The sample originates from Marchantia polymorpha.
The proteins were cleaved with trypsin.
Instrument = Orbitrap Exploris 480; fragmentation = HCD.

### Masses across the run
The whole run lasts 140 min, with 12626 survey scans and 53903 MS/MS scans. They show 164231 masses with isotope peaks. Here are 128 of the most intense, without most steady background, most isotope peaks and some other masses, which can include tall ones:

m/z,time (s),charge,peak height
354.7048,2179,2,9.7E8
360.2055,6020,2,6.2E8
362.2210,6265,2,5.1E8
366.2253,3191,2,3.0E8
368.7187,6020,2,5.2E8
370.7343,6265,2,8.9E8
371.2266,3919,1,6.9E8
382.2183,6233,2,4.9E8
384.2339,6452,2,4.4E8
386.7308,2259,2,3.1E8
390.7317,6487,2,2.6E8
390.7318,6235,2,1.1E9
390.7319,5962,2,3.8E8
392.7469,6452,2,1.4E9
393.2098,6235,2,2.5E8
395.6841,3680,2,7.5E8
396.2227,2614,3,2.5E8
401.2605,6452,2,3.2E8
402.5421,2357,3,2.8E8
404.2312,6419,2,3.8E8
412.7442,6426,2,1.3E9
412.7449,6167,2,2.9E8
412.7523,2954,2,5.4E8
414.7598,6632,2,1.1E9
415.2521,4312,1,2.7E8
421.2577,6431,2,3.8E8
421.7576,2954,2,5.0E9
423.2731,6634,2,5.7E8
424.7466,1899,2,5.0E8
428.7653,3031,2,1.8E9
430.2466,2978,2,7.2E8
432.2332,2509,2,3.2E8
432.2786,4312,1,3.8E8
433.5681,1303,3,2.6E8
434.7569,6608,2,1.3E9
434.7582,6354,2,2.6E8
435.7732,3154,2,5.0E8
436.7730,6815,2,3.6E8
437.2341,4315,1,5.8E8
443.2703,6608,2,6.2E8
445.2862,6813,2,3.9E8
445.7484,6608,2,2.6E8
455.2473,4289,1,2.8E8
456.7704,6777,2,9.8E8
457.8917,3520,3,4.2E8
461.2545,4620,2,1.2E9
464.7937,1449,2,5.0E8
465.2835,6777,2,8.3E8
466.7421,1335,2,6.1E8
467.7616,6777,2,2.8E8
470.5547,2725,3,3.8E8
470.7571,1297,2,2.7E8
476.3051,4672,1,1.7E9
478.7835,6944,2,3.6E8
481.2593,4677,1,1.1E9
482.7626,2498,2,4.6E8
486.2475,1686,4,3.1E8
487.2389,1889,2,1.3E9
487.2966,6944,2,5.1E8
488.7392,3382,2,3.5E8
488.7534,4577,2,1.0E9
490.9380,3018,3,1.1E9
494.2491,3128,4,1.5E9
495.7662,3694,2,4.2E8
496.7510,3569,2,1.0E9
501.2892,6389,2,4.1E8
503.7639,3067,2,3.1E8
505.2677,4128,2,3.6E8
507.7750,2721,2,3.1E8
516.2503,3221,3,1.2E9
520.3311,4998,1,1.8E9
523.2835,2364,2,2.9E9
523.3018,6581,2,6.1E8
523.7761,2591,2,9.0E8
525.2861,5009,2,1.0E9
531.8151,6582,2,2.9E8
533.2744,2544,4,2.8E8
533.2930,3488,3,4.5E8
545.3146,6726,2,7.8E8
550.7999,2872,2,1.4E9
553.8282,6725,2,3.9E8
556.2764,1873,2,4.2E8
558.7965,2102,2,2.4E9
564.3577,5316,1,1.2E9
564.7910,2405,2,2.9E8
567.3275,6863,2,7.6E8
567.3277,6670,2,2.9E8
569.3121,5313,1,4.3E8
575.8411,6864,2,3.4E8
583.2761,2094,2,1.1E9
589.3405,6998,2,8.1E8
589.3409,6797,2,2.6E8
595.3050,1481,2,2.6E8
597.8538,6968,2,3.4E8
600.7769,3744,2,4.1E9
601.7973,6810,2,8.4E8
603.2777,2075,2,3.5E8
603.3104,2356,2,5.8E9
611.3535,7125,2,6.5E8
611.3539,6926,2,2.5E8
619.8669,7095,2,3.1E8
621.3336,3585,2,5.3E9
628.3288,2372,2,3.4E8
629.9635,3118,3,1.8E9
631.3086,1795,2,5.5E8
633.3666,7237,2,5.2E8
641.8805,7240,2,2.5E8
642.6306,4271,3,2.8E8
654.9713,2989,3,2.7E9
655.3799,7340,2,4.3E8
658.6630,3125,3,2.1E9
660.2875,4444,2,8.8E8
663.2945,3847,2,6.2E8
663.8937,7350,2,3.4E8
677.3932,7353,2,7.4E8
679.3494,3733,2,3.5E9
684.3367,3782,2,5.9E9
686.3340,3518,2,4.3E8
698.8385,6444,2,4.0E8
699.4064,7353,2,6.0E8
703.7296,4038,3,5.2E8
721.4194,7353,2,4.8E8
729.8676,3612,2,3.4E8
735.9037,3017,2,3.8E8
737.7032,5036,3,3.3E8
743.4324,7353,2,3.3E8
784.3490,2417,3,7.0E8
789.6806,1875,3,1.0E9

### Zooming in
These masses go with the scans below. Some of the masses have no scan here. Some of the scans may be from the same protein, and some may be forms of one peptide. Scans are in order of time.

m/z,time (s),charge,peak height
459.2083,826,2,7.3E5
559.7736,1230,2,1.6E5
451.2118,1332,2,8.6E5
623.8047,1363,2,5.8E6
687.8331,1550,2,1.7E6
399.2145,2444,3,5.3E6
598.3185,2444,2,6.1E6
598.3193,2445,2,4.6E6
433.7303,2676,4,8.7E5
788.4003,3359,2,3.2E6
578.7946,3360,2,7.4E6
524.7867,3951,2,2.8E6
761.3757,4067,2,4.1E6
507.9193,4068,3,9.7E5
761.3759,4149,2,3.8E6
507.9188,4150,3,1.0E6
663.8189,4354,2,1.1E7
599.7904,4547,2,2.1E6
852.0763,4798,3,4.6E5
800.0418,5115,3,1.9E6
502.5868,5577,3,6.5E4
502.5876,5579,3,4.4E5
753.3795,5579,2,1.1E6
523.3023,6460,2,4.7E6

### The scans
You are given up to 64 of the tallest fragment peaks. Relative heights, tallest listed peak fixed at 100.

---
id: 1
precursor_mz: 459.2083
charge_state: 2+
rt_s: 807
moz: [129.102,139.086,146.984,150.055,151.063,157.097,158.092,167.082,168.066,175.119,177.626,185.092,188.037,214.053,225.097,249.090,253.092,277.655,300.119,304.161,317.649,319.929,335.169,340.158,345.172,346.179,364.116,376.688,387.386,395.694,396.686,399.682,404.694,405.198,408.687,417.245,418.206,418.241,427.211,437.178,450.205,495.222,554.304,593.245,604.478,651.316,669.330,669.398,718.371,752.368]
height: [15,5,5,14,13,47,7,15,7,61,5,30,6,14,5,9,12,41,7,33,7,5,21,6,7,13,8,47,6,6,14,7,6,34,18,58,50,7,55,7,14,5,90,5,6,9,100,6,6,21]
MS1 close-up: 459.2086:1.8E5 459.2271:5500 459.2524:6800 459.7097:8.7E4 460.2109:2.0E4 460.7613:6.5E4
Marked peaks: {"y1": 175.119, "y2": 304.161, "y3": 417.245, "y4": 554.304, "y4 2+": 277.655, "y5": 669.330, "y5 2+": 335.169, "y6 2+": 408.687, "b2": 249.090, "b3": 364.116, "y1-NH3": 158.092, "y5-H2O": 651.316, "y6-CH4SO": 752.368, "y6-CH4SO 2+": 376.688, "y6-H2O 2+": 399.682, "b2-CH4SO": 185.092, "b3-CH4SO": 300.119, "b4-CH4SO": 437.178, "parent-CH4SO 2+": 427.211, "parent-H2O 2+": 450.205, "internal DH-CO": 225.097, "internal DH": 253.092, "internal DHLE": 495.222}
What it could be: {"TM(ox)DHLER": "99%"}
From: Eukaryotic translation initiation factor 3 subunit A (Mp_4g02610, A0AAF6B5K3)

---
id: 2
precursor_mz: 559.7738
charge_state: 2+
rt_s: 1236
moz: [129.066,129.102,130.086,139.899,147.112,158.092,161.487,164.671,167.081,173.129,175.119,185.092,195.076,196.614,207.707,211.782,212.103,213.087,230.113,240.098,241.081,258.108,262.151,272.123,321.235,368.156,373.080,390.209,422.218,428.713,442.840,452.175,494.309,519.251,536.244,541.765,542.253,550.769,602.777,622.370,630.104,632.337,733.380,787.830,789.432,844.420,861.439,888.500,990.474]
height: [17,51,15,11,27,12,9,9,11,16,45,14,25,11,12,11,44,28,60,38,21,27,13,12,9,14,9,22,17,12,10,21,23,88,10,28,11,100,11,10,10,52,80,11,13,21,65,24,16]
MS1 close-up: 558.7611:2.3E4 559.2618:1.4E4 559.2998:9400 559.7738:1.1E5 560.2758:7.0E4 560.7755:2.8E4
Marked peaks: {"y1": 175.119, "y2": 262.151, "y3": 390.209, "y4": 519.251, "y5": 632.337, "y6": 733.380, "y7": 861.439, "y8": 990.474, "b2": 258.108, "y1-NH3": 158.092, "y7-NH3": 844.420, "y7-H2O 2+": 422.218, "b2-H2O": 240.098, "b2-NH3": 241.081, "b3-H2O": 368.156, "a2": 230.113, "parent-H2O 2+": 550.769}
What it could be: {"QEQTIEQSR": "99%"}
From: Eukaryotic translation initiation factor 3 subunit A (Mp_4g02610, A0AAF6B5K3)

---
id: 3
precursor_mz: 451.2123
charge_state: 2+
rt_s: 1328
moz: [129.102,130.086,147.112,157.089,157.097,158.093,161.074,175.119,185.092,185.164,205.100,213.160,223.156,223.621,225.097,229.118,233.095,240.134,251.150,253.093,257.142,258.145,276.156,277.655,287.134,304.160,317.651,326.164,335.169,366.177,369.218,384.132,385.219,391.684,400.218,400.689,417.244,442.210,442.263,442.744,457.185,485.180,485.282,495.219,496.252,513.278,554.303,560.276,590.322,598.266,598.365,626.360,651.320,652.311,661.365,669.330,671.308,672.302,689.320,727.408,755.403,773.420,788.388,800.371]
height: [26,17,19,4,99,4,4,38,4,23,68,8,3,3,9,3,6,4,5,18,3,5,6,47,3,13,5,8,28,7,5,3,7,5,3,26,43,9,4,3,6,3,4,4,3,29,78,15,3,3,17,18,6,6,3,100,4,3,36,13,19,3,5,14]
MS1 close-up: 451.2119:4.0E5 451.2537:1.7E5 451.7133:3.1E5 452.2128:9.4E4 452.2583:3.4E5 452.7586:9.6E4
Relative to scan 1, this peptide measures about 15.99 Da lighter. The peaks in common include scan 1's y1, y2, y3, y4, y4 2+, y5 and y5 2+. Shifted by that mass, divided by the ion's charge: scan 1's b2 to 233.095, y6 2+ to 400.689.
Marked peaks: {"y1": 175.119, "y2": 304.160, "y3": 417.244, "y4": 554.303, "y4 2+": 277.655, "y5": 669.330, "y5 2+": 335.169, "y6": 800.371, "y6 2+": 400.689, "b2": 233.095, "b4": 485.180, "b5": 598.266, "y1-NH3": 158.093, "y2-NH3": 287.134, "y3-NH3": 400.218, "y5-H2O": 651.320, "y5-H2O 2+": 326.164, "y6-H2O 2+": 391.684, "a2": 205.100, "a4": 457.185, "parent-H2O 2+": 442.210, "internal HL-CO": 223.156, "internal DH-CO": 225.097, "internal HL": 251.150, "internal DH": 253.093, "internal DHL": 366.177, "internal MDH": 384.132, "internal DHLE": 495.219}
What it could be: {"TMDHLER": "99%"}
From: Eukaryotic translation initiation factor 3 subunit A (Mp_4g02610, A0AAF6B5K3)

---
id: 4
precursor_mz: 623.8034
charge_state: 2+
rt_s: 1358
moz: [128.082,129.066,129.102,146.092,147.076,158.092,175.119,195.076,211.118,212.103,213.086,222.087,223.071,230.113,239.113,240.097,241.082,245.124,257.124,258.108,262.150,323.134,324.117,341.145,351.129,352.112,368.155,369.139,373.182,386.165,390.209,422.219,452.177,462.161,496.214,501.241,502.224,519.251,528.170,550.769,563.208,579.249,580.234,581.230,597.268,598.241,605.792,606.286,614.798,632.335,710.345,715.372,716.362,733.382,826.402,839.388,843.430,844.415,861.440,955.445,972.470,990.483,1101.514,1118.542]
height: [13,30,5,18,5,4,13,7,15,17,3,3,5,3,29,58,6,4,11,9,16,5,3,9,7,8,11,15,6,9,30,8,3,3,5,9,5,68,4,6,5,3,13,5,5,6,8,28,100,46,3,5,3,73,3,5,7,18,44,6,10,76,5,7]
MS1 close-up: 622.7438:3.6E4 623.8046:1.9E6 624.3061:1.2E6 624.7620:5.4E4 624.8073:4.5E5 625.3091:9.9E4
Against scan 2, this peptide measures about 128.06 Da heavier. The peaks in common include that scan's y1, y2, y3, y4, y5, y6, y7 and y8. Moved by the same mass: that scan's b2 to 386.165 (b3 here).
Marked peaks: {"y1": 175.119, "y2": 262.150, "y3": 390.209, "y4": 519.251, "y5": 632.335, "y6": 733.382, "y7": 861.440, "y8": 990.483, "y9": 1118.542, "b2": 257.124, "b3": 386.165, "y1-NH3": 158.092, "y2-NH3": 245.124, "y3-NH3": 373.182, "y4-H2O": 501.241, "y4-NH3": 502.224, "y6-H2O": 715.372, "y6-NH3": 716.362, "y7-H2O": 843.430, "y7-NH3": 844.415, "y7-H2O 2+": 422.219, "y8-H2O": 972.470, "y9-NH3": 1101.514, "y9-H2O 2+": 550.769, "b2-H2O": 239.113, "b2-NH3": 240.097, "b3-H2O": 368.155, "b3-NH3": 369.139, "b4-H2O": 496.214, "b5-NH3": 598.241, "b6-H2O": 710.345, "b7-H2O": 839.388, "parent-H2O 2+": 614.798, "internal QT-H2O": 212.103, "internal QT": 230.113, "internal QE": 258.108}
What it could be: {"QQEQTIEQSR": "99%"}
From: Eukaryotic translation initiation factor 3 subunit A (Mp_4g02610, A0AAF6B5K3)

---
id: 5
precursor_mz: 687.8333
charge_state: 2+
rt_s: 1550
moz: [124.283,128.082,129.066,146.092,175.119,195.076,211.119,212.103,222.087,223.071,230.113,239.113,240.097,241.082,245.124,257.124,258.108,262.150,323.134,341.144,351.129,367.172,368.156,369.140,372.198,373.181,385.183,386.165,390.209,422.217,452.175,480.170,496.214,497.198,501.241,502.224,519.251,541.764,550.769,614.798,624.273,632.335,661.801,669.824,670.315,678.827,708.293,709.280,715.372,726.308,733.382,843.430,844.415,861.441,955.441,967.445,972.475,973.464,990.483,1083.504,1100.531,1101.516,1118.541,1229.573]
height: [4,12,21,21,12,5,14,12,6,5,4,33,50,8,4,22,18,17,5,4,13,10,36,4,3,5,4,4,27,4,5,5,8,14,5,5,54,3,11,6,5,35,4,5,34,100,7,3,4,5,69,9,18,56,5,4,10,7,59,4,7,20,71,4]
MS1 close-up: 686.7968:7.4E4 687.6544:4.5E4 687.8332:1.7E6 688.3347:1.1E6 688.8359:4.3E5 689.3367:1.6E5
Against scan 4, this peptide measures about 128.06 Da heavier. Shared peaks include that scan's y2, y3, y4, y5, y6, y7, y8 and y9.
Marked peaks: {"y1": 175.119, "y2": 262.150, "y3": 390.209, "y4": 519.251, "y5": 632.335, "y6": 733.382, "y7": 861.441, "y8": 990.483, "y9": 1118.541, "b2": 257.124, "b3": 385.183, "y2-NH3": 245.124, "y3-H2O": 372.198, "y3-NH3": 373.181, "y4-H2O": 501.241, "y4-NH3": 502.224, "y6-H2O": 715.372, "y7-H2O": 843.430, "y7-NH3": 844.415, "y7-H2O 2+": 422.217, "y8-H2O": 972.475, "y8-NH3": 973.464, "y9-H2O": 1100.531, "y9-NH3": 1101.516, "y9-H2O 2+": 550.769, "y10-NH3": 1229.573, "y10-H2O 2+": 614.798, "b2-H2O": 239.113, "b2-NH3": 240.097, "b3-H2O": 367.172, "b3-NH3": 368.156, "b4-H2O": 496.214, "b4-NH3": 497.198, "b5-H2O": 624.273, "b6-NH3": 726.308, "b8-H2O": 967.445, "parent-H2O 2+": 678.827, "internal QT-H2O": 212.103, "internal QT": 230.113, "internal QE": 258.108, "internal QQE": 386.165}
What it could be: {"QQQEQTIEQSR": "99%"}
From: Eukaryotic translation initiation factor 3 subunit A (Mp_4g02610, A0AAF6B5K3)

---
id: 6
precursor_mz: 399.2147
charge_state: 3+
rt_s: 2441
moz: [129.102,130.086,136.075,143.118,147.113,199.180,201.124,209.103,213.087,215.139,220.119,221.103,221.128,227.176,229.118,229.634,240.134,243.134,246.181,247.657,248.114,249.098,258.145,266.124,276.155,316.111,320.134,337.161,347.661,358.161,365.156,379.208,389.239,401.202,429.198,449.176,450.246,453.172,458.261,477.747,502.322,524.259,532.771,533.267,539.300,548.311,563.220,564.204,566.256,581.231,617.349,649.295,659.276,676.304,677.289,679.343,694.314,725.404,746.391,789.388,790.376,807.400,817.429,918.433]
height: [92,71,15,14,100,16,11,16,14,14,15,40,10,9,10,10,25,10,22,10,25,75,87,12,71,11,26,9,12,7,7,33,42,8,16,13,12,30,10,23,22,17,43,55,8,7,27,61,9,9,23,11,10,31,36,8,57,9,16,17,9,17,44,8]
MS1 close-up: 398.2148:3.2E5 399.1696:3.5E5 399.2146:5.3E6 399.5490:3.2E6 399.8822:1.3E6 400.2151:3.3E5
Marked peaks: {"y1": 147.113, "y2": 276.155, "y3": 389.239, "y4": 502.322, "y5": 617.349, "y6": 746.391, "y7": 817.429, "y8 2+": 477.747, "b3": 379.208, "b4": 450.246, "b6": 694.314, "b6 2+": 347.661, "b7": 807.400, "y1-H2O": 129.102, "y1-NH3": 130.086, "y2-H2O": 258.145, "y9-H2O 2+": 532.771, "y9-NH3 2+": 533.267, "b6-H2O": 676.304, "b6-NH3": 677.289, "b7-H2O": 789.388, "b7-NH3": 790.376, "internal LI-CO": 199.180, "internal DL-CO": 201.124, "internal HA": 209.103, "internal IE-CO": 215.139, "internal LI": 227.176, "internal DL": 229.118, "internal IE": 243.134, "internal QH": 266.124, "internal AED": 316.111, "internal QHA": 337.161, "internal EDL": 358.161, "internal AEDL": 429.198, "internal HAED": 453.172}
What it could be: {"IQHAEDLIEK": "99%"}
From: Eukaryotic translation initiation factor 3 subunit A (Mp_4g02610, A0AAF6B5K3)

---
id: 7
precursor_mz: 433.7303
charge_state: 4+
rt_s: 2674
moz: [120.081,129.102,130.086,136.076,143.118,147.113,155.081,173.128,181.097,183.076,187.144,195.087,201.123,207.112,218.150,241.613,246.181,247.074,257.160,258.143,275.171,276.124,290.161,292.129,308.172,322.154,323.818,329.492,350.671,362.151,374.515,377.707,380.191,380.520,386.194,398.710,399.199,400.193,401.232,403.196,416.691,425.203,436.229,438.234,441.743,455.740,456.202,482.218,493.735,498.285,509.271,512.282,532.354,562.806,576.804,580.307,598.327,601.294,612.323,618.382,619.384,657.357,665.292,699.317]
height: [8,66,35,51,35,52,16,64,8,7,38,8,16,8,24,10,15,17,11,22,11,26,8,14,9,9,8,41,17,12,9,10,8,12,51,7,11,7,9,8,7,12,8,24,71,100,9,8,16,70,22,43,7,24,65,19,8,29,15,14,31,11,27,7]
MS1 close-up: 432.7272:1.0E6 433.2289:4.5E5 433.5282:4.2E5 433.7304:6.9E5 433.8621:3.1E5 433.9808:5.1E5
Marked peaks: {"y1": 147.113, "y2": 275.171, "y3": 438.234, "y4": 509.271, "y5": 580.307, "b5 2+": 350.671, "b6 2+": 399.199, "b7 2+": 455.740, "b8 2+": 512.282, "b9 2+": 576.804, "b10 2+": 612.323, "y1-H2O": 129.102, "y1-NH3": 130.086, "y2-H2O": 257.160, "y2-NH3": 258.143, "immonium Y": 136.076}
What it could be: {"REEERPLIEAAYQK": "99%"}
From: Eukaryotic translation initiation factor 3 subunit A (Mp_4g02610, A0AAF6B5K3)

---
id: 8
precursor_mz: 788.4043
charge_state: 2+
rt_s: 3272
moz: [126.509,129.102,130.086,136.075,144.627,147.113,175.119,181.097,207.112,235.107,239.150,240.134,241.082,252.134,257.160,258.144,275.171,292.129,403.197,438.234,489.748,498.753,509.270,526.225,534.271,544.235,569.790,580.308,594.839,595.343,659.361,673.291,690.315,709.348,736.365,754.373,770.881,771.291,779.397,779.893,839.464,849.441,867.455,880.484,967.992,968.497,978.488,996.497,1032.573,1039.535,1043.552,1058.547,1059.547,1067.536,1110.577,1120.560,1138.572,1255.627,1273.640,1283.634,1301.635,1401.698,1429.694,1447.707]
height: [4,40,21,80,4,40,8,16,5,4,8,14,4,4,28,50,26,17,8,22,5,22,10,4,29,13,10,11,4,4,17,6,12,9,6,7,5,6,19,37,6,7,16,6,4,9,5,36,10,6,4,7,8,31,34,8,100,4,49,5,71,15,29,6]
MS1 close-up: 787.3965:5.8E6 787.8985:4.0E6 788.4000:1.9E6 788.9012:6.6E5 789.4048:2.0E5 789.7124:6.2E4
Relative to scan 7, the neutral mass is about 156.10 Da lighter. The peaks in common include that scan's y1, y2, y3, y4 and y5. Shifted by that mass, divided by the ion's charge: that scan's b9 2+ to 498.753 (b8 2+ here), b10 2+ to 534.271 (b9 2+ here).
Marked peaks: {"y1": 147.113, "y2": 275.171, "y3": 438.234, "y4": 509.270, "y5": 580.308, "y6": 709.348, "y9": 1032.573, "y10 2+": 594.839, "y11 2+": 659.361, "b4": 544.235, "b6": 754.373, "b7": 867.455, "b8": 996.497, "b8 2+": 498.753, "b9": 1067.536, "b9 2+": 534.271, "b10": 1138.572, "b10 2+": 569.790, "b11": 1301.635, "b12": 1429.694, "y1-H2O": 129.102, "y1-NH3": 130.086, "y2-H2O": 257.160, "y2-NH3": 258.144, "b2-H2O": 241.082, "b4-H2O": 526.225, "b6-H2O": 736.365, "b7-H2O": 849.441, "b8-H2O": 978.488, "b8-H2O 2+": 489.748, "b10-H2O": 1120.560, "b11-H2O": 1283.634, "a7": 839.464, "a8": 968.497, "a9": 1039.535, "a10": 1110.577, "a11": 1273.640, "a12": 1401.698, "parent-H2O 2+": 779.397, "parent-NH3 2+": 779.893, "internal AY-CO": 207.112, "internal AY": 235.107, "internal YQ": 292.129, "internal PLIEAA": 595.343, "immonium Y": 136.075}
What it could be: {"EEERPLIEAAYQK": "99%"}
From: Eukaryotic translation initiation factor 3 subunit A (Mp_4g02610, A0AAF6B5K3)

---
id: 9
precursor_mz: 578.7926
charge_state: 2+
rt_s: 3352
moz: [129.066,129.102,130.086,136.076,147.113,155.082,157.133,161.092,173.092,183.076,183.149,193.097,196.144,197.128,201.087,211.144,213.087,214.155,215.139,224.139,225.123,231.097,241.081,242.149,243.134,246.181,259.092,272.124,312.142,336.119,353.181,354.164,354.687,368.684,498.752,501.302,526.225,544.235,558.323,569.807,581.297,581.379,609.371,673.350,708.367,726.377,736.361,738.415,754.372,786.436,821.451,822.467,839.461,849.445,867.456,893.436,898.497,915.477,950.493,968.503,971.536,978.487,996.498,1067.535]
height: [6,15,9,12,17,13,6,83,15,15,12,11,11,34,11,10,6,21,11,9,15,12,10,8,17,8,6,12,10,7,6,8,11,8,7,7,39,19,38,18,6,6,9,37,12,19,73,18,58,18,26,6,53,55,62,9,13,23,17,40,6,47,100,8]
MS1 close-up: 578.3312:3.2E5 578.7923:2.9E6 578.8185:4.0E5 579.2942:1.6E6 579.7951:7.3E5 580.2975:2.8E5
Against scan 8, this peptide measures about 419.22 Da lighter. The peaks in common include that scan's b4, b6, b7, b8, b8 2+ and b9.
Marked peaks: {"y2": 161.092, "y8": 898.497, "b2": 259.092, "b4": 544.235, "b6": 754.372, "b7": 867.456, "b8": 996.498, "b8 2+": 498.752, "b9": 1067.535, "y3-H2O": 272.124, "b2-H2O": 241.081, "b4-H2O": 526.225, "b5-H2O 2+": 312.142, "b6-H2O": 736.361, "b6-H2O 2+": 368.684, "b7-H2O": 849.445, "b8-H2O": 978.487, "a2": 231.097, "a6": 726.377, "a7": 839.461, "a8": 968.503, "internal EA-CO": 173.092, "internal EA-H2O": 183.076, "internal PL-CO": 183.149, "internal EA": 201.087, "internal PL": 211.144, "internal IE-CO": 215.139, "internal IE-H2O": 225.123, "internal IE": 243.134}
What it could be: {"EEERPLIEAA": "99%"}
From: Eukaryotic translation initiation factor 3 subunit A (Mp_4g02610, A0AAF6B5K3)

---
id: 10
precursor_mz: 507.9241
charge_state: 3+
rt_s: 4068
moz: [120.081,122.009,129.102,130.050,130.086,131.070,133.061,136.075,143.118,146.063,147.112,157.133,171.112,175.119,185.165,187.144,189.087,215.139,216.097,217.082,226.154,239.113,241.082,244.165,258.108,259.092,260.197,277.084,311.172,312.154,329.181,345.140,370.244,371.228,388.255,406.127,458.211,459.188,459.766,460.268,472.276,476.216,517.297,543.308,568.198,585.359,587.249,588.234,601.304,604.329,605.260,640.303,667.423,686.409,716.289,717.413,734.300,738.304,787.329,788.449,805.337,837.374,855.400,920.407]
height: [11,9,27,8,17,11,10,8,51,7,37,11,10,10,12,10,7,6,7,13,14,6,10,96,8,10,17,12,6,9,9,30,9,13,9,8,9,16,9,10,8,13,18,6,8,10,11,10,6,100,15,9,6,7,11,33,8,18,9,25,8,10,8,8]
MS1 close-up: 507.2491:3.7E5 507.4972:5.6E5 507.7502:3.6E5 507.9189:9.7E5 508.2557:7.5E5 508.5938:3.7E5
Marked peaks: {"y1": 147.112, "y2": 260.197, "y3": 388.255, "y4": 517.297, "y5": 604.329, "y6": 717.413, "y7": 788.449, "b2": 216.097, "b3": 329.181, "b4": 476.216, "b5": 605.260, "b6": 734.300, "b7": 805.337, "y1-H2O": 129.102, "y1-NH3": 130.086, "y3-H2O": 370.244, "y3-NH3": 371.228, "b3-H2O": 311.172, "b3-NH3": 312.154, "b4-H2O": 458.211, "b4-NH3": 459.188, "b5-H2O": 587.249, "b5-NH3": 588.234, "b6-H2O": 716.289, "b7-H2O": 787.329, "internal SE-CO": 189.087, "internal SE": 217.082, "internal EE-H2O": 241.082, "internal EQ": 258.108, "internal EE": 259.092, "internal M(ox)E": 277.084, "internal SEQ": 345.140, "internal M(ox)EE": 406.127}
What it could be: {"QSLM(ox)EEALSEQIK": "90%"}
From: Eukaryotic translation initiation factor 3 subunit A (Mp_4g02610, A0AAF6B5K3)

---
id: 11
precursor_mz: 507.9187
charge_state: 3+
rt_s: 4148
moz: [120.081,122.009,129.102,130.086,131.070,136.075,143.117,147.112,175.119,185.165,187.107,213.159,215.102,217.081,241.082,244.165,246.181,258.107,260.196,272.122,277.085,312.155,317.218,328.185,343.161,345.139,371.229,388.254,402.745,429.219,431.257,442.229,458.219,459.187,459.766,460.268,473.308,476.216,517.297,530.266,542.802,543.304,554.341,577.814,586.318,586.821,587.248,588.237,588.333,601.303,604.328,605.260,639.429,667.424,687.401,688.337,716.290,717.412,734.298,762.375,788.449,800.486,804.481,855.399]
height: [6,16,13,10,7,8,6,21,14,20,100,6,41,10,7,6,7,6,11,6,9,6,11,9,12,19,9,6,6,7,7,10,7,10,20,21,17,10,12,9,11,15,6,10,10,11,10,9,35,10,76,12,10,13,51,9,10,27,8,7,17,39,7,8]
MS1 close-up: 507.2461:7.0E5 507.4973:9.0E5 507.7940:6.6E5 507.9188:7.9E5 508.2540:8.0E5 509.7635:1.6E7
The same precursor as scan 10. The peaks in common include scan 10's b6, y1, y2, y3, y4, y5, y6 and y7.
Marked peaks: {"y1": 147.112, "y2": 260.196, "y3": 388.254, "y4": 517.297, "y5": 604.328, "y6": 717.412, "y7": 788.449, "b4": 476.216, "b5": 605.260, "b6": 734.298, "y1-H2O": 129.102, "y1-NH3": 130.086, "y3-NH3": 371.229, "y5-H2O": 586.318, "y12-H2O 2+": 688.337, "b3-NH3": 312.155, "b4-NH3": 459.187, "b5-H2O": 587.248, "b5-NH3": 588.237, "b6-H2O": 716.290, "internal SEQ": 345.139}
What it could be: {"QSLM(ox)EEALSEQIK": "99%"}
From: Eukaryotic translation initiation factor 3 subunit A (Mp_4g02610, A0AAF6B5K3)

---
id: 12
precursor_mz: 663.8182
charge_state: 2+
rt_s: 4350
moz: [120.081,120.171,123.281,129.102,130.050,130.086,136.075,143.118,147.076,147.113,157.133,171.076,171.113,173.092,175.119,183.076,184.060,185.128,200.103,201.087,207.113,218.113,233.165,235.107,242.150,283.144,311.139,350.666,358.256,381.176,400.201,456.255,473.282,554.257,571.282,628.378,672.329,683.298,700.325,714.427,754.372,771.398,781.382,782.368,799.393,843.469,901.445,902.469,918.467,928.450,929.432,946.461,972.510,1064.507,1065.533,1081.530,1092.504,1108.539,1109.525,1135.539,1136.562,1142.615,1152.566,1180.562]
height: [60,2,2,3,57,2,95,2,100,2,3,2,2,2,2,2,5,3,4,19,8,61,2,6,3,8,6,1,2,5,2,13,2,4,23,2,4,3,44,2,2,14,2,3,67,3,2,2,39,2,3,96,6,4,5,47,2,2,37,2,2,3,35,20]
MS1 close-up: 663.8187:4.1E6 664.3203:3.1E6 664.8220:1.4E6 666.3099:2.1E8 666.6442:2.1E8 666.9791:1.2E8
Marked peaks: {"y1": 147.076, "y2": 218.113, "y3": 381.176, "b4": 456.255, "b5": 571.282, "b6": 700.325, "b6 2+": 350.666, "b7": 799.393, "b7 2+": 400.201, "b8": 946.461, "b9": 1109.525, "b10": 1180.562, "y1-NH3": 130.050, "y2-H2O": 200.103, "y2-NH3": 201.087, "b5-NH3": 554.257, "b6-NH3": 683.298, "b7-H2O": 781.382, "b7-NH3": 782.368, "b8-H2O": 928.450, "b8-NH3": 929.432, "b9-NH3": 1092.504, "a6": 672.329, "a7": 771.398, "a8": 918.467, "a9": 1081.530, "a10": 1152.566, "internal LA-CO": 157.133, "internal LA": 185.128, "internal YA-CO": 207.113, "internal YA": 235.107, "internal FY-CO": 283.144, "internal FY": 311.139, "immonium F": 120.081, "immonium Y": 136.075}
What it could be: {"RLADDEVFYAQ": "99%"}
From: Eukaryotic translation initiation factor 3 subunit A (Mp_4g02610, A0AAF6B5K3)

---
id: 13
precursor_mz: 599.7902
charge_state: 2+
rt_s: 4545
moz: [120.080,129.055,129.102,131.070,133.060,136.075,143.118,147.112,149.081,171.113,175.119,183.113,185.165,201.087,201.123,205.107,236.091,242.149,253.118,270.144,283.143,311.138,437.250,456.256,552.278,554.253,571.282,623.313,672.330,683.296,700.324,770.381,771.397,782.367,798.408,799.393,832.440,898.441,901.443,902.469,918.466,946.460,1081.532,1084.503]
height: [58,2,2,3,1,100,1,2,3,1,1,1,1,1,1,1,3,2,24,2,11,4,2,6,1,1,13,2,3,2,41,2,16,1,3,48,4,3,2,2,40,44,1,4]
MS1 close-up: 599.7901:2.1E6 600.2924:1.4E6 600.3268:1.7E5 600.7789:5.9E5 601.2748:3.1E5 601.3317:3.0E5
Relative to scan 12, the neutral mass is about 128.06 Da lighter. Shared peaks include scan 12's b4, b5, b6, b7 and b8. Shifted by that mass: scan 12's y3 to 253.118 (y2 here).
Marked peaks: {"y2": 253.118, "b4": 456.256, "b5": 571.282, "b6": 700.324, "b7": 799.393, "b8": 946.460, "b5-NH3": 554.253, "b6-NH3": 683.296, "b7-NH3": 782.367, "a6": 672.330, "a7": 771.397, "a8": 918.466, "internal FY-CO": 283.143, "internal FY": 311.138, "immonium F": 120.080, "immonium Y": 136.075}
What it could be: {"RLADDEVFYA": "99%"}
From: Eukaryotic translation initiation factor 3 subunit A (Mp_4g02610, A0AAF6B5K3)

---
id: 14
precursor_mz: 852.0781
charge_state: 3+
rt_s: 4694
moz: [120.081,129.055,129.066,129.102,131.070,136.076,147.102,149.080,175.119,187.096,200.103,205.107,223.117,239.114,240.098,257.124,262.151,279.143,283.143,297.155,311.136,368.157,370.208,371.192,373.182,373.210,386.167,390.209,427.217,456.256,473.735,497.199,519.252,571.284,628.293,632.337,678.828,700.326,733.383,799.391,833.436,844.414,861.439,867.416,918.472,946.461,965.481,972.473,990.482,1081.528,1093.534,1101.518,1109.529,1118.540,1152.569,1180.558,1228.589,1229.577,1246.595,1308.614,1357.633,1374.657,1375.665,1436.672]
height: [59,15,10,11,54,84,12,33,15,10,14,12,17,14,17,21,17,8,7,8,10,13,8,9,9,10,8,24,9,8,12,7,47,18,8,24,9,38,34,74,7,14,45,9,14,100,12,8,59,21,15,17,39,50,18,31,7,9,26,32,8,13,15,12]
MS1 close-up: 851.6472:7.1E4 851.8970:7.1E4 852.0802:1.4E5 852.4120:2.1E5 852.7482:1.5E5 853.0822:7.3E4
Compared with scan 5, this peptide measures about 1179.56 Da heavier. Recurring here: scan 5's y2, y3, y4, y5, y6, y7, y8 and y9. Moved by the same mass: scan 5's b2 to 1436.672 (b12 here).
Marked peaks: {"y1": 175.119, "y2": 262.151, "y3": 390.209, "y4": 519.252, "y5": 632.337, "y6": 733.383, "y7": 861.439, "y8": 990.482, "y9": 1118.540, "y10": 1246.595, "y11": 1374.657, "b4": 456.256, "b5": 571.284, "b6": 700.326, "b7": 799.391, "b8": 946.461, "b8 2+": 473.735, "b9": 1109.529, "b10": 1180.558, "b11": 1308.614, "b12": 1436.672, "y3-NH3": 373.182, "y3-NH3 2+": 187.096, "y7-NH3": 844.414, "y8-H2O": 972.473, "y9-NH3": 1101.518, "y10-H2O": 1228.589, "y10-NH3": 1229.577, "y11-NH3": 1357.633, "y11-H2O 2+": 678.828, "a8": 918.472, "a9": 1081.528, "a10": 1152.569, "internal AQ": 200.103, "internal QQ": 257.124, "internal FY-CO": 283.143, "internal FY": 311.136, "internal QQE-H2O": 368.157, "internal IEQ": 371.192, "internal QQE": 386.167, "immonium F": 120.081, "immonium Y": 136.076, "y11 isotope": 1375.665}
What it could be: {"RLADDEVFYAQQQEQTIEQSR": "99%"}
From: Eukaryotic translation initiation factor 3 subunit A (Mp_4g02610, A0AAF6B5K3)

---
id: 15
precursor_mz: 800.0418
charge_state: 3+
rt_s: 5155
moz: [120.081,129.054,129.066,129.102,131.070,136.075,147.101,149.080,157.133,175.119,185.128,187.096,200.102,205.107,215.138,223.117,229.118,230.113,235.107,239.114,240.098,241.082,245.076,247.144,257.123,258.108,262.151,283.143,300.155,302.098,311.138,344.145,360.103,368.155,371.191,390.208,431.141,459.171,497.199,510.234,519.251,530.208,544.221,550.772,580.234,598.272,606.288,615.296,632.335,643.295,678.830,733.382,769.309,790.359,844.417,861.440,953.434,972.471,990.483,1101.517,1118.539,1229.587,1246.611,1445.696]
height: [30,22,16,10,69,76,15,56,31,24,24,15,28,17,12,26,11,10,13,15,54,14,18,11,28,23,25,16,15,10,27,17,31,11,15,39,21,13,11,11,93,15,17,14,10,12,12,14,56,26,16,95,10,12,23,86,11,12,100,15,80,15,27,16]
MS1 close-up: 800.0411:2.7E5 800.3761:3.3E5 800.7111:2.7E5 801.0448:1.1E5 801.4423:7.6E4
Against scan 14, the neutral mass is about 156.11 Da lighter. Shared peaks include that scan's y3, y4, y5, y6, y7, y8, y9 and y10. Moved by the same mass: that scan's b4 to 300.155 (b3 here), b6 to 544.221 (b5 here), b7 to 643.295 (b6 here), b8 to 790.359 (b7 here), b9 to 953.434 (b8 here).
Marked peaks: {"y1": 175.119, "y2": 262.151, "y3": 390.208, "y4": 519.251, "y5": 632.335, "y6": 733.382, "y7": 861.440, "y8": 990.483, "y9": 1118.539, "y10": 1246.611, "y12": 1445.696, "b2": 185.128, "b3": 300.155, "b5": 544.221, "b6": 643.295, "b7": 790.359, "b8": 953.434, "y3-NH3 2+": 187.096, "y7-NH3": 844.417, "y8-H2O": 972.471, "y9-NH3": 1101.517, "y9-H2O 2+": 550.772, "y10-NH3 2+": 615.296, "y11-H2O 2+": 678.830, "a2": 157.133, "internal AQ": 200.102, "internal TI": 215.138, "internal EV": 229.118, "internal QT": 230.113, "internal YA": 235.107, "internal QE-H2O": 240.098, "internal DE": 245.076, "internal VF": 247.144, "internal QQ": 257.123, "internal QE": 258.108, "internal FY-CO": 283.143, "internal ADD": 302.098, "internal FY": 311.138, "internal DEV": 344.145, "internal DDE": 360.103, "internal IEQ": 371.191, "internal ADDE": 431.141, "internal DDEV": 459.171, "internal FYAQ": 510.234, "immonium F": 120.081, "immonium Y": 136.075}
What it could be: {"LADDEVFYAQQQEQTIEQSR": "99%"}
From: Eukaryotic translation initiation factor 3 subunit A (Mp_4g02610, A0AAF6B5K3)

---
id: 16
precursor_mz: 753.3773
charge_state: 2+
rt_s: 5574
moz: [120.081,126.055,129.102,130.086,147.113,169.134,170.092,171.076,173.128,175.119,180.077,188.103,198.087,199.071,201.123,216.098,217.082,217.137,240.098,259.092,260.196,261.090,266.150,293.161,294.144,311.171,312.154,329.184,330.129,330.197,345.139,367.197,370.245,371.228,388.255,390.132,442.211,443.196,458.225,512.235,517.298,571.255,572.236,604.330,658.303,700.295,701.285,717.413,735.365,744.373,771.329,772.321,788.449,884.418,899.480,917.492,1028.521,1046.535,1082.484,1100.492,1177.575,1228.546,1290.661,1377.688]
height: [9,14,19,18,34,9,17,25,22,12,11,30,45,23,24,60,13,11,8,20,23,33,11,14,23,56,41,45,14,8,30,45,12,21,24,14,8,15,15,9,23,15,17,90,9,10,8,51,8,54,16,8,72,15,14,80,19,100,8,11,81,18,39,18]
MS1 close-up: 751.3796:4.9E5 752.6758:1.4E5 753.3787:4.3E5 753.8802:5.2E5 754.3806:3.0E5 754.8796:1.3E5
Against scan 11, the neutral mass is about 15.99 Da lighter. Shared peaks include scan 11's y1, y2, y3, y4, y5, y6 and y7.
Marked peaks: {"y1": 147.113, "y2": 260.196, "y3": 388.255, "y4": 517.298, "y5": 604.330, "y6": 717.413, "y7": 788.449, "y8": 917.492, "y9": 1046.535, "y10": 1177.575, "y11": 1290.661, "y12": 1377.688, "b2": 216.098, "b3": 329.184, "y1-H2O": 129.102, "y1-NH3": 130.086, "y3-H2O": 370.245, "y3-NH3": 371.228, "y8-H2O": 899.480, "y9-H2O": 1028.521, "b2-H2O": 198.087, "b2-NH3": 199.071, "b3-H2O": 311.171, "b3-NH3": 312.154, "b4-H2O": 442.211, "b4-NH3": 443.196, "b5-H2O": 571.255, "b5-NH3": 572.236, "b6-H2O": 700.295, "b6-NH3": 701.285, "b7-H2O": 771.329, "b7-NH3": 772.321, "b8-H2O": 884.418, "b10-H2O": 1100.492, "b11-H2O": 1228.546, "a2": 188.103, "parent-H2O 2+": 744.373, "internal SL-CO": 173.128, "internal SL": 201.123, "internal SE": 217.082, "internal EE": 259.092, "internal ME": 261.090, "internal EEA": 330.129, "internal SEQ": 345.139, "internal MEE": 390.132, "internal LSEQ": 458.225}
What it could be: {"QSLMEEALSEQIK": "99%"}
From: Eukaryotic translation initiation factor 3 subunit A (Mp_4g02610, A0AAF6B5K3)

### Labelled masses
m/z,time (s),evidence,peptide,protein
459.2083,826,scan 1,TM(ox)DHLER,Eukaryotic translation initiation factor 3 subunit A (A0AAF6B5K3)
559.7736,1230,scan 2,QEQTIEQSR,Eukaryotic translation initiation factor 3 subunit A (A0AAF6B5K3)
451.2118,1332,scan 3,TMDHLER,Eukaryotic translation initiation factor 3 subunit A (A0AAF6B5K3)
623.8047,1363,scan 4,QQEQTIEQSR,Eukaryotic translation initiation factor 3 subunit A (A0AAF6B5K3)
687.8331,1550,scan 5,QQQEQTIEQSR,Eukaryotic translation initiation factor 3 subunit A (A0AAF6B5K3)
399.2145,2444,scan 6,IQHAEDLIEK,Eukaryotic translation initiation factor 3 subunit A (A0AAF6B5K3)
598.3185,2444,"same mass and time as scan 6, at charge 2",IQHAEDLIEK,Eukaryotic translation initiation factor 3 subunit A (A0AAF6B5K3)
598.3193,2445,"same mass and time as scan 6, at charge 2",IQHAEDLIEK,Eukaryotic translation initiation factor 3 subunit A (A0AAF6B5K3)
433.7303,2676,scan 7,REEERPLIEAAYQK,Eukaryotic translation initiation factor 3 subunit A (A0AAF6B5K3)
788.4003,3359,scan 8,EEERPLIEAAYQK,Eukaryotic translation initiation factor 3 subunit A (A0AAF6B5K3)
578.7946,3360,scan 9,EEERPLIEAA,Eukaryotic translation initiation factor 3 subunit A (A0AAF6B5K3)
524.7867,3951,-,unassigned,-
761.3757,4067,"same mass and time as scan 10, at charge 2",QSLM(ox)EEALSEQIK,Eukaryotic translation initiation factor 3 subunit A (A0AAF6B5K3)
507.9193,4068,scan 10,QSLM(ox)EEALSEQIK,Eukaryotic translation initiation factor 3 subunit A (A0AAF6B5K3)
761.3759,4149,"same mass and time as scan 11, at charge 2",QSLM(ox)EEALSEQIK,Eukaryotic translation initiation factor 3 subunit A (A0AAF6B5K3)
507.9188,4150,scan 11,QSLM(ox)EEALSEQIK,Eukaryotic translation initiation factor 3 subunit A (A0AAF6B5K3)
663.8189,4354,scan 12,RLADDEVFYAQ,Eukaryotic translation initiation factor 3 subunit A (A0AAF6B5K3)
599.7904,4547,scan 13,RLADDEVFYA,Eukaryotic translation initiation factor 3 subunit A (A0AAF6B5K3)
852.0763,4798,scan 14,RLADDEVFYAQQQEQTIEQSR,Eukaryotic translation initiation factor 3 subunit A (A0AAF6B5K3)
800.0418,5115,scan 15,LADDEVFYAQQQEQTIEQSR,Eukaryotic translation initiation factor 3 subunit A (A0AAF6B5K3)
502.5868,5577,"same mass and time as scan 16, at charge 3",QSLMEEALSEQIK,Eukaryotic translation initiation factor 3 subunit A (A0AAF6B5K3)
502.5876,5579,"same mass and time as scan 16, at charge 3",QSLMEEALSEQIK,Eukaryotic translation initiation factor 3 subunit A (A0AAF6B5K3)
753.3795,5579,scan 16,QSLMEEALSEQIK,Eukaryotic translation initiation factor 3 subunit A (A0AAF6B5K3)
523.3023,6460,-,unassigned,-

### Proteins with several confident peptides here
- Scans 1, 2, 3, 4, 5, 6, 7, 8, 9, 10, 11, 12, 13, 14, 15 and 16: 13 peptides of Eukaryotic translation initiation factor 3 subunit A (Mp_4g02610, A0AAF6B5K3). These scans cover residues 663-675, 690-696 and 699-743 of its 1094 residues.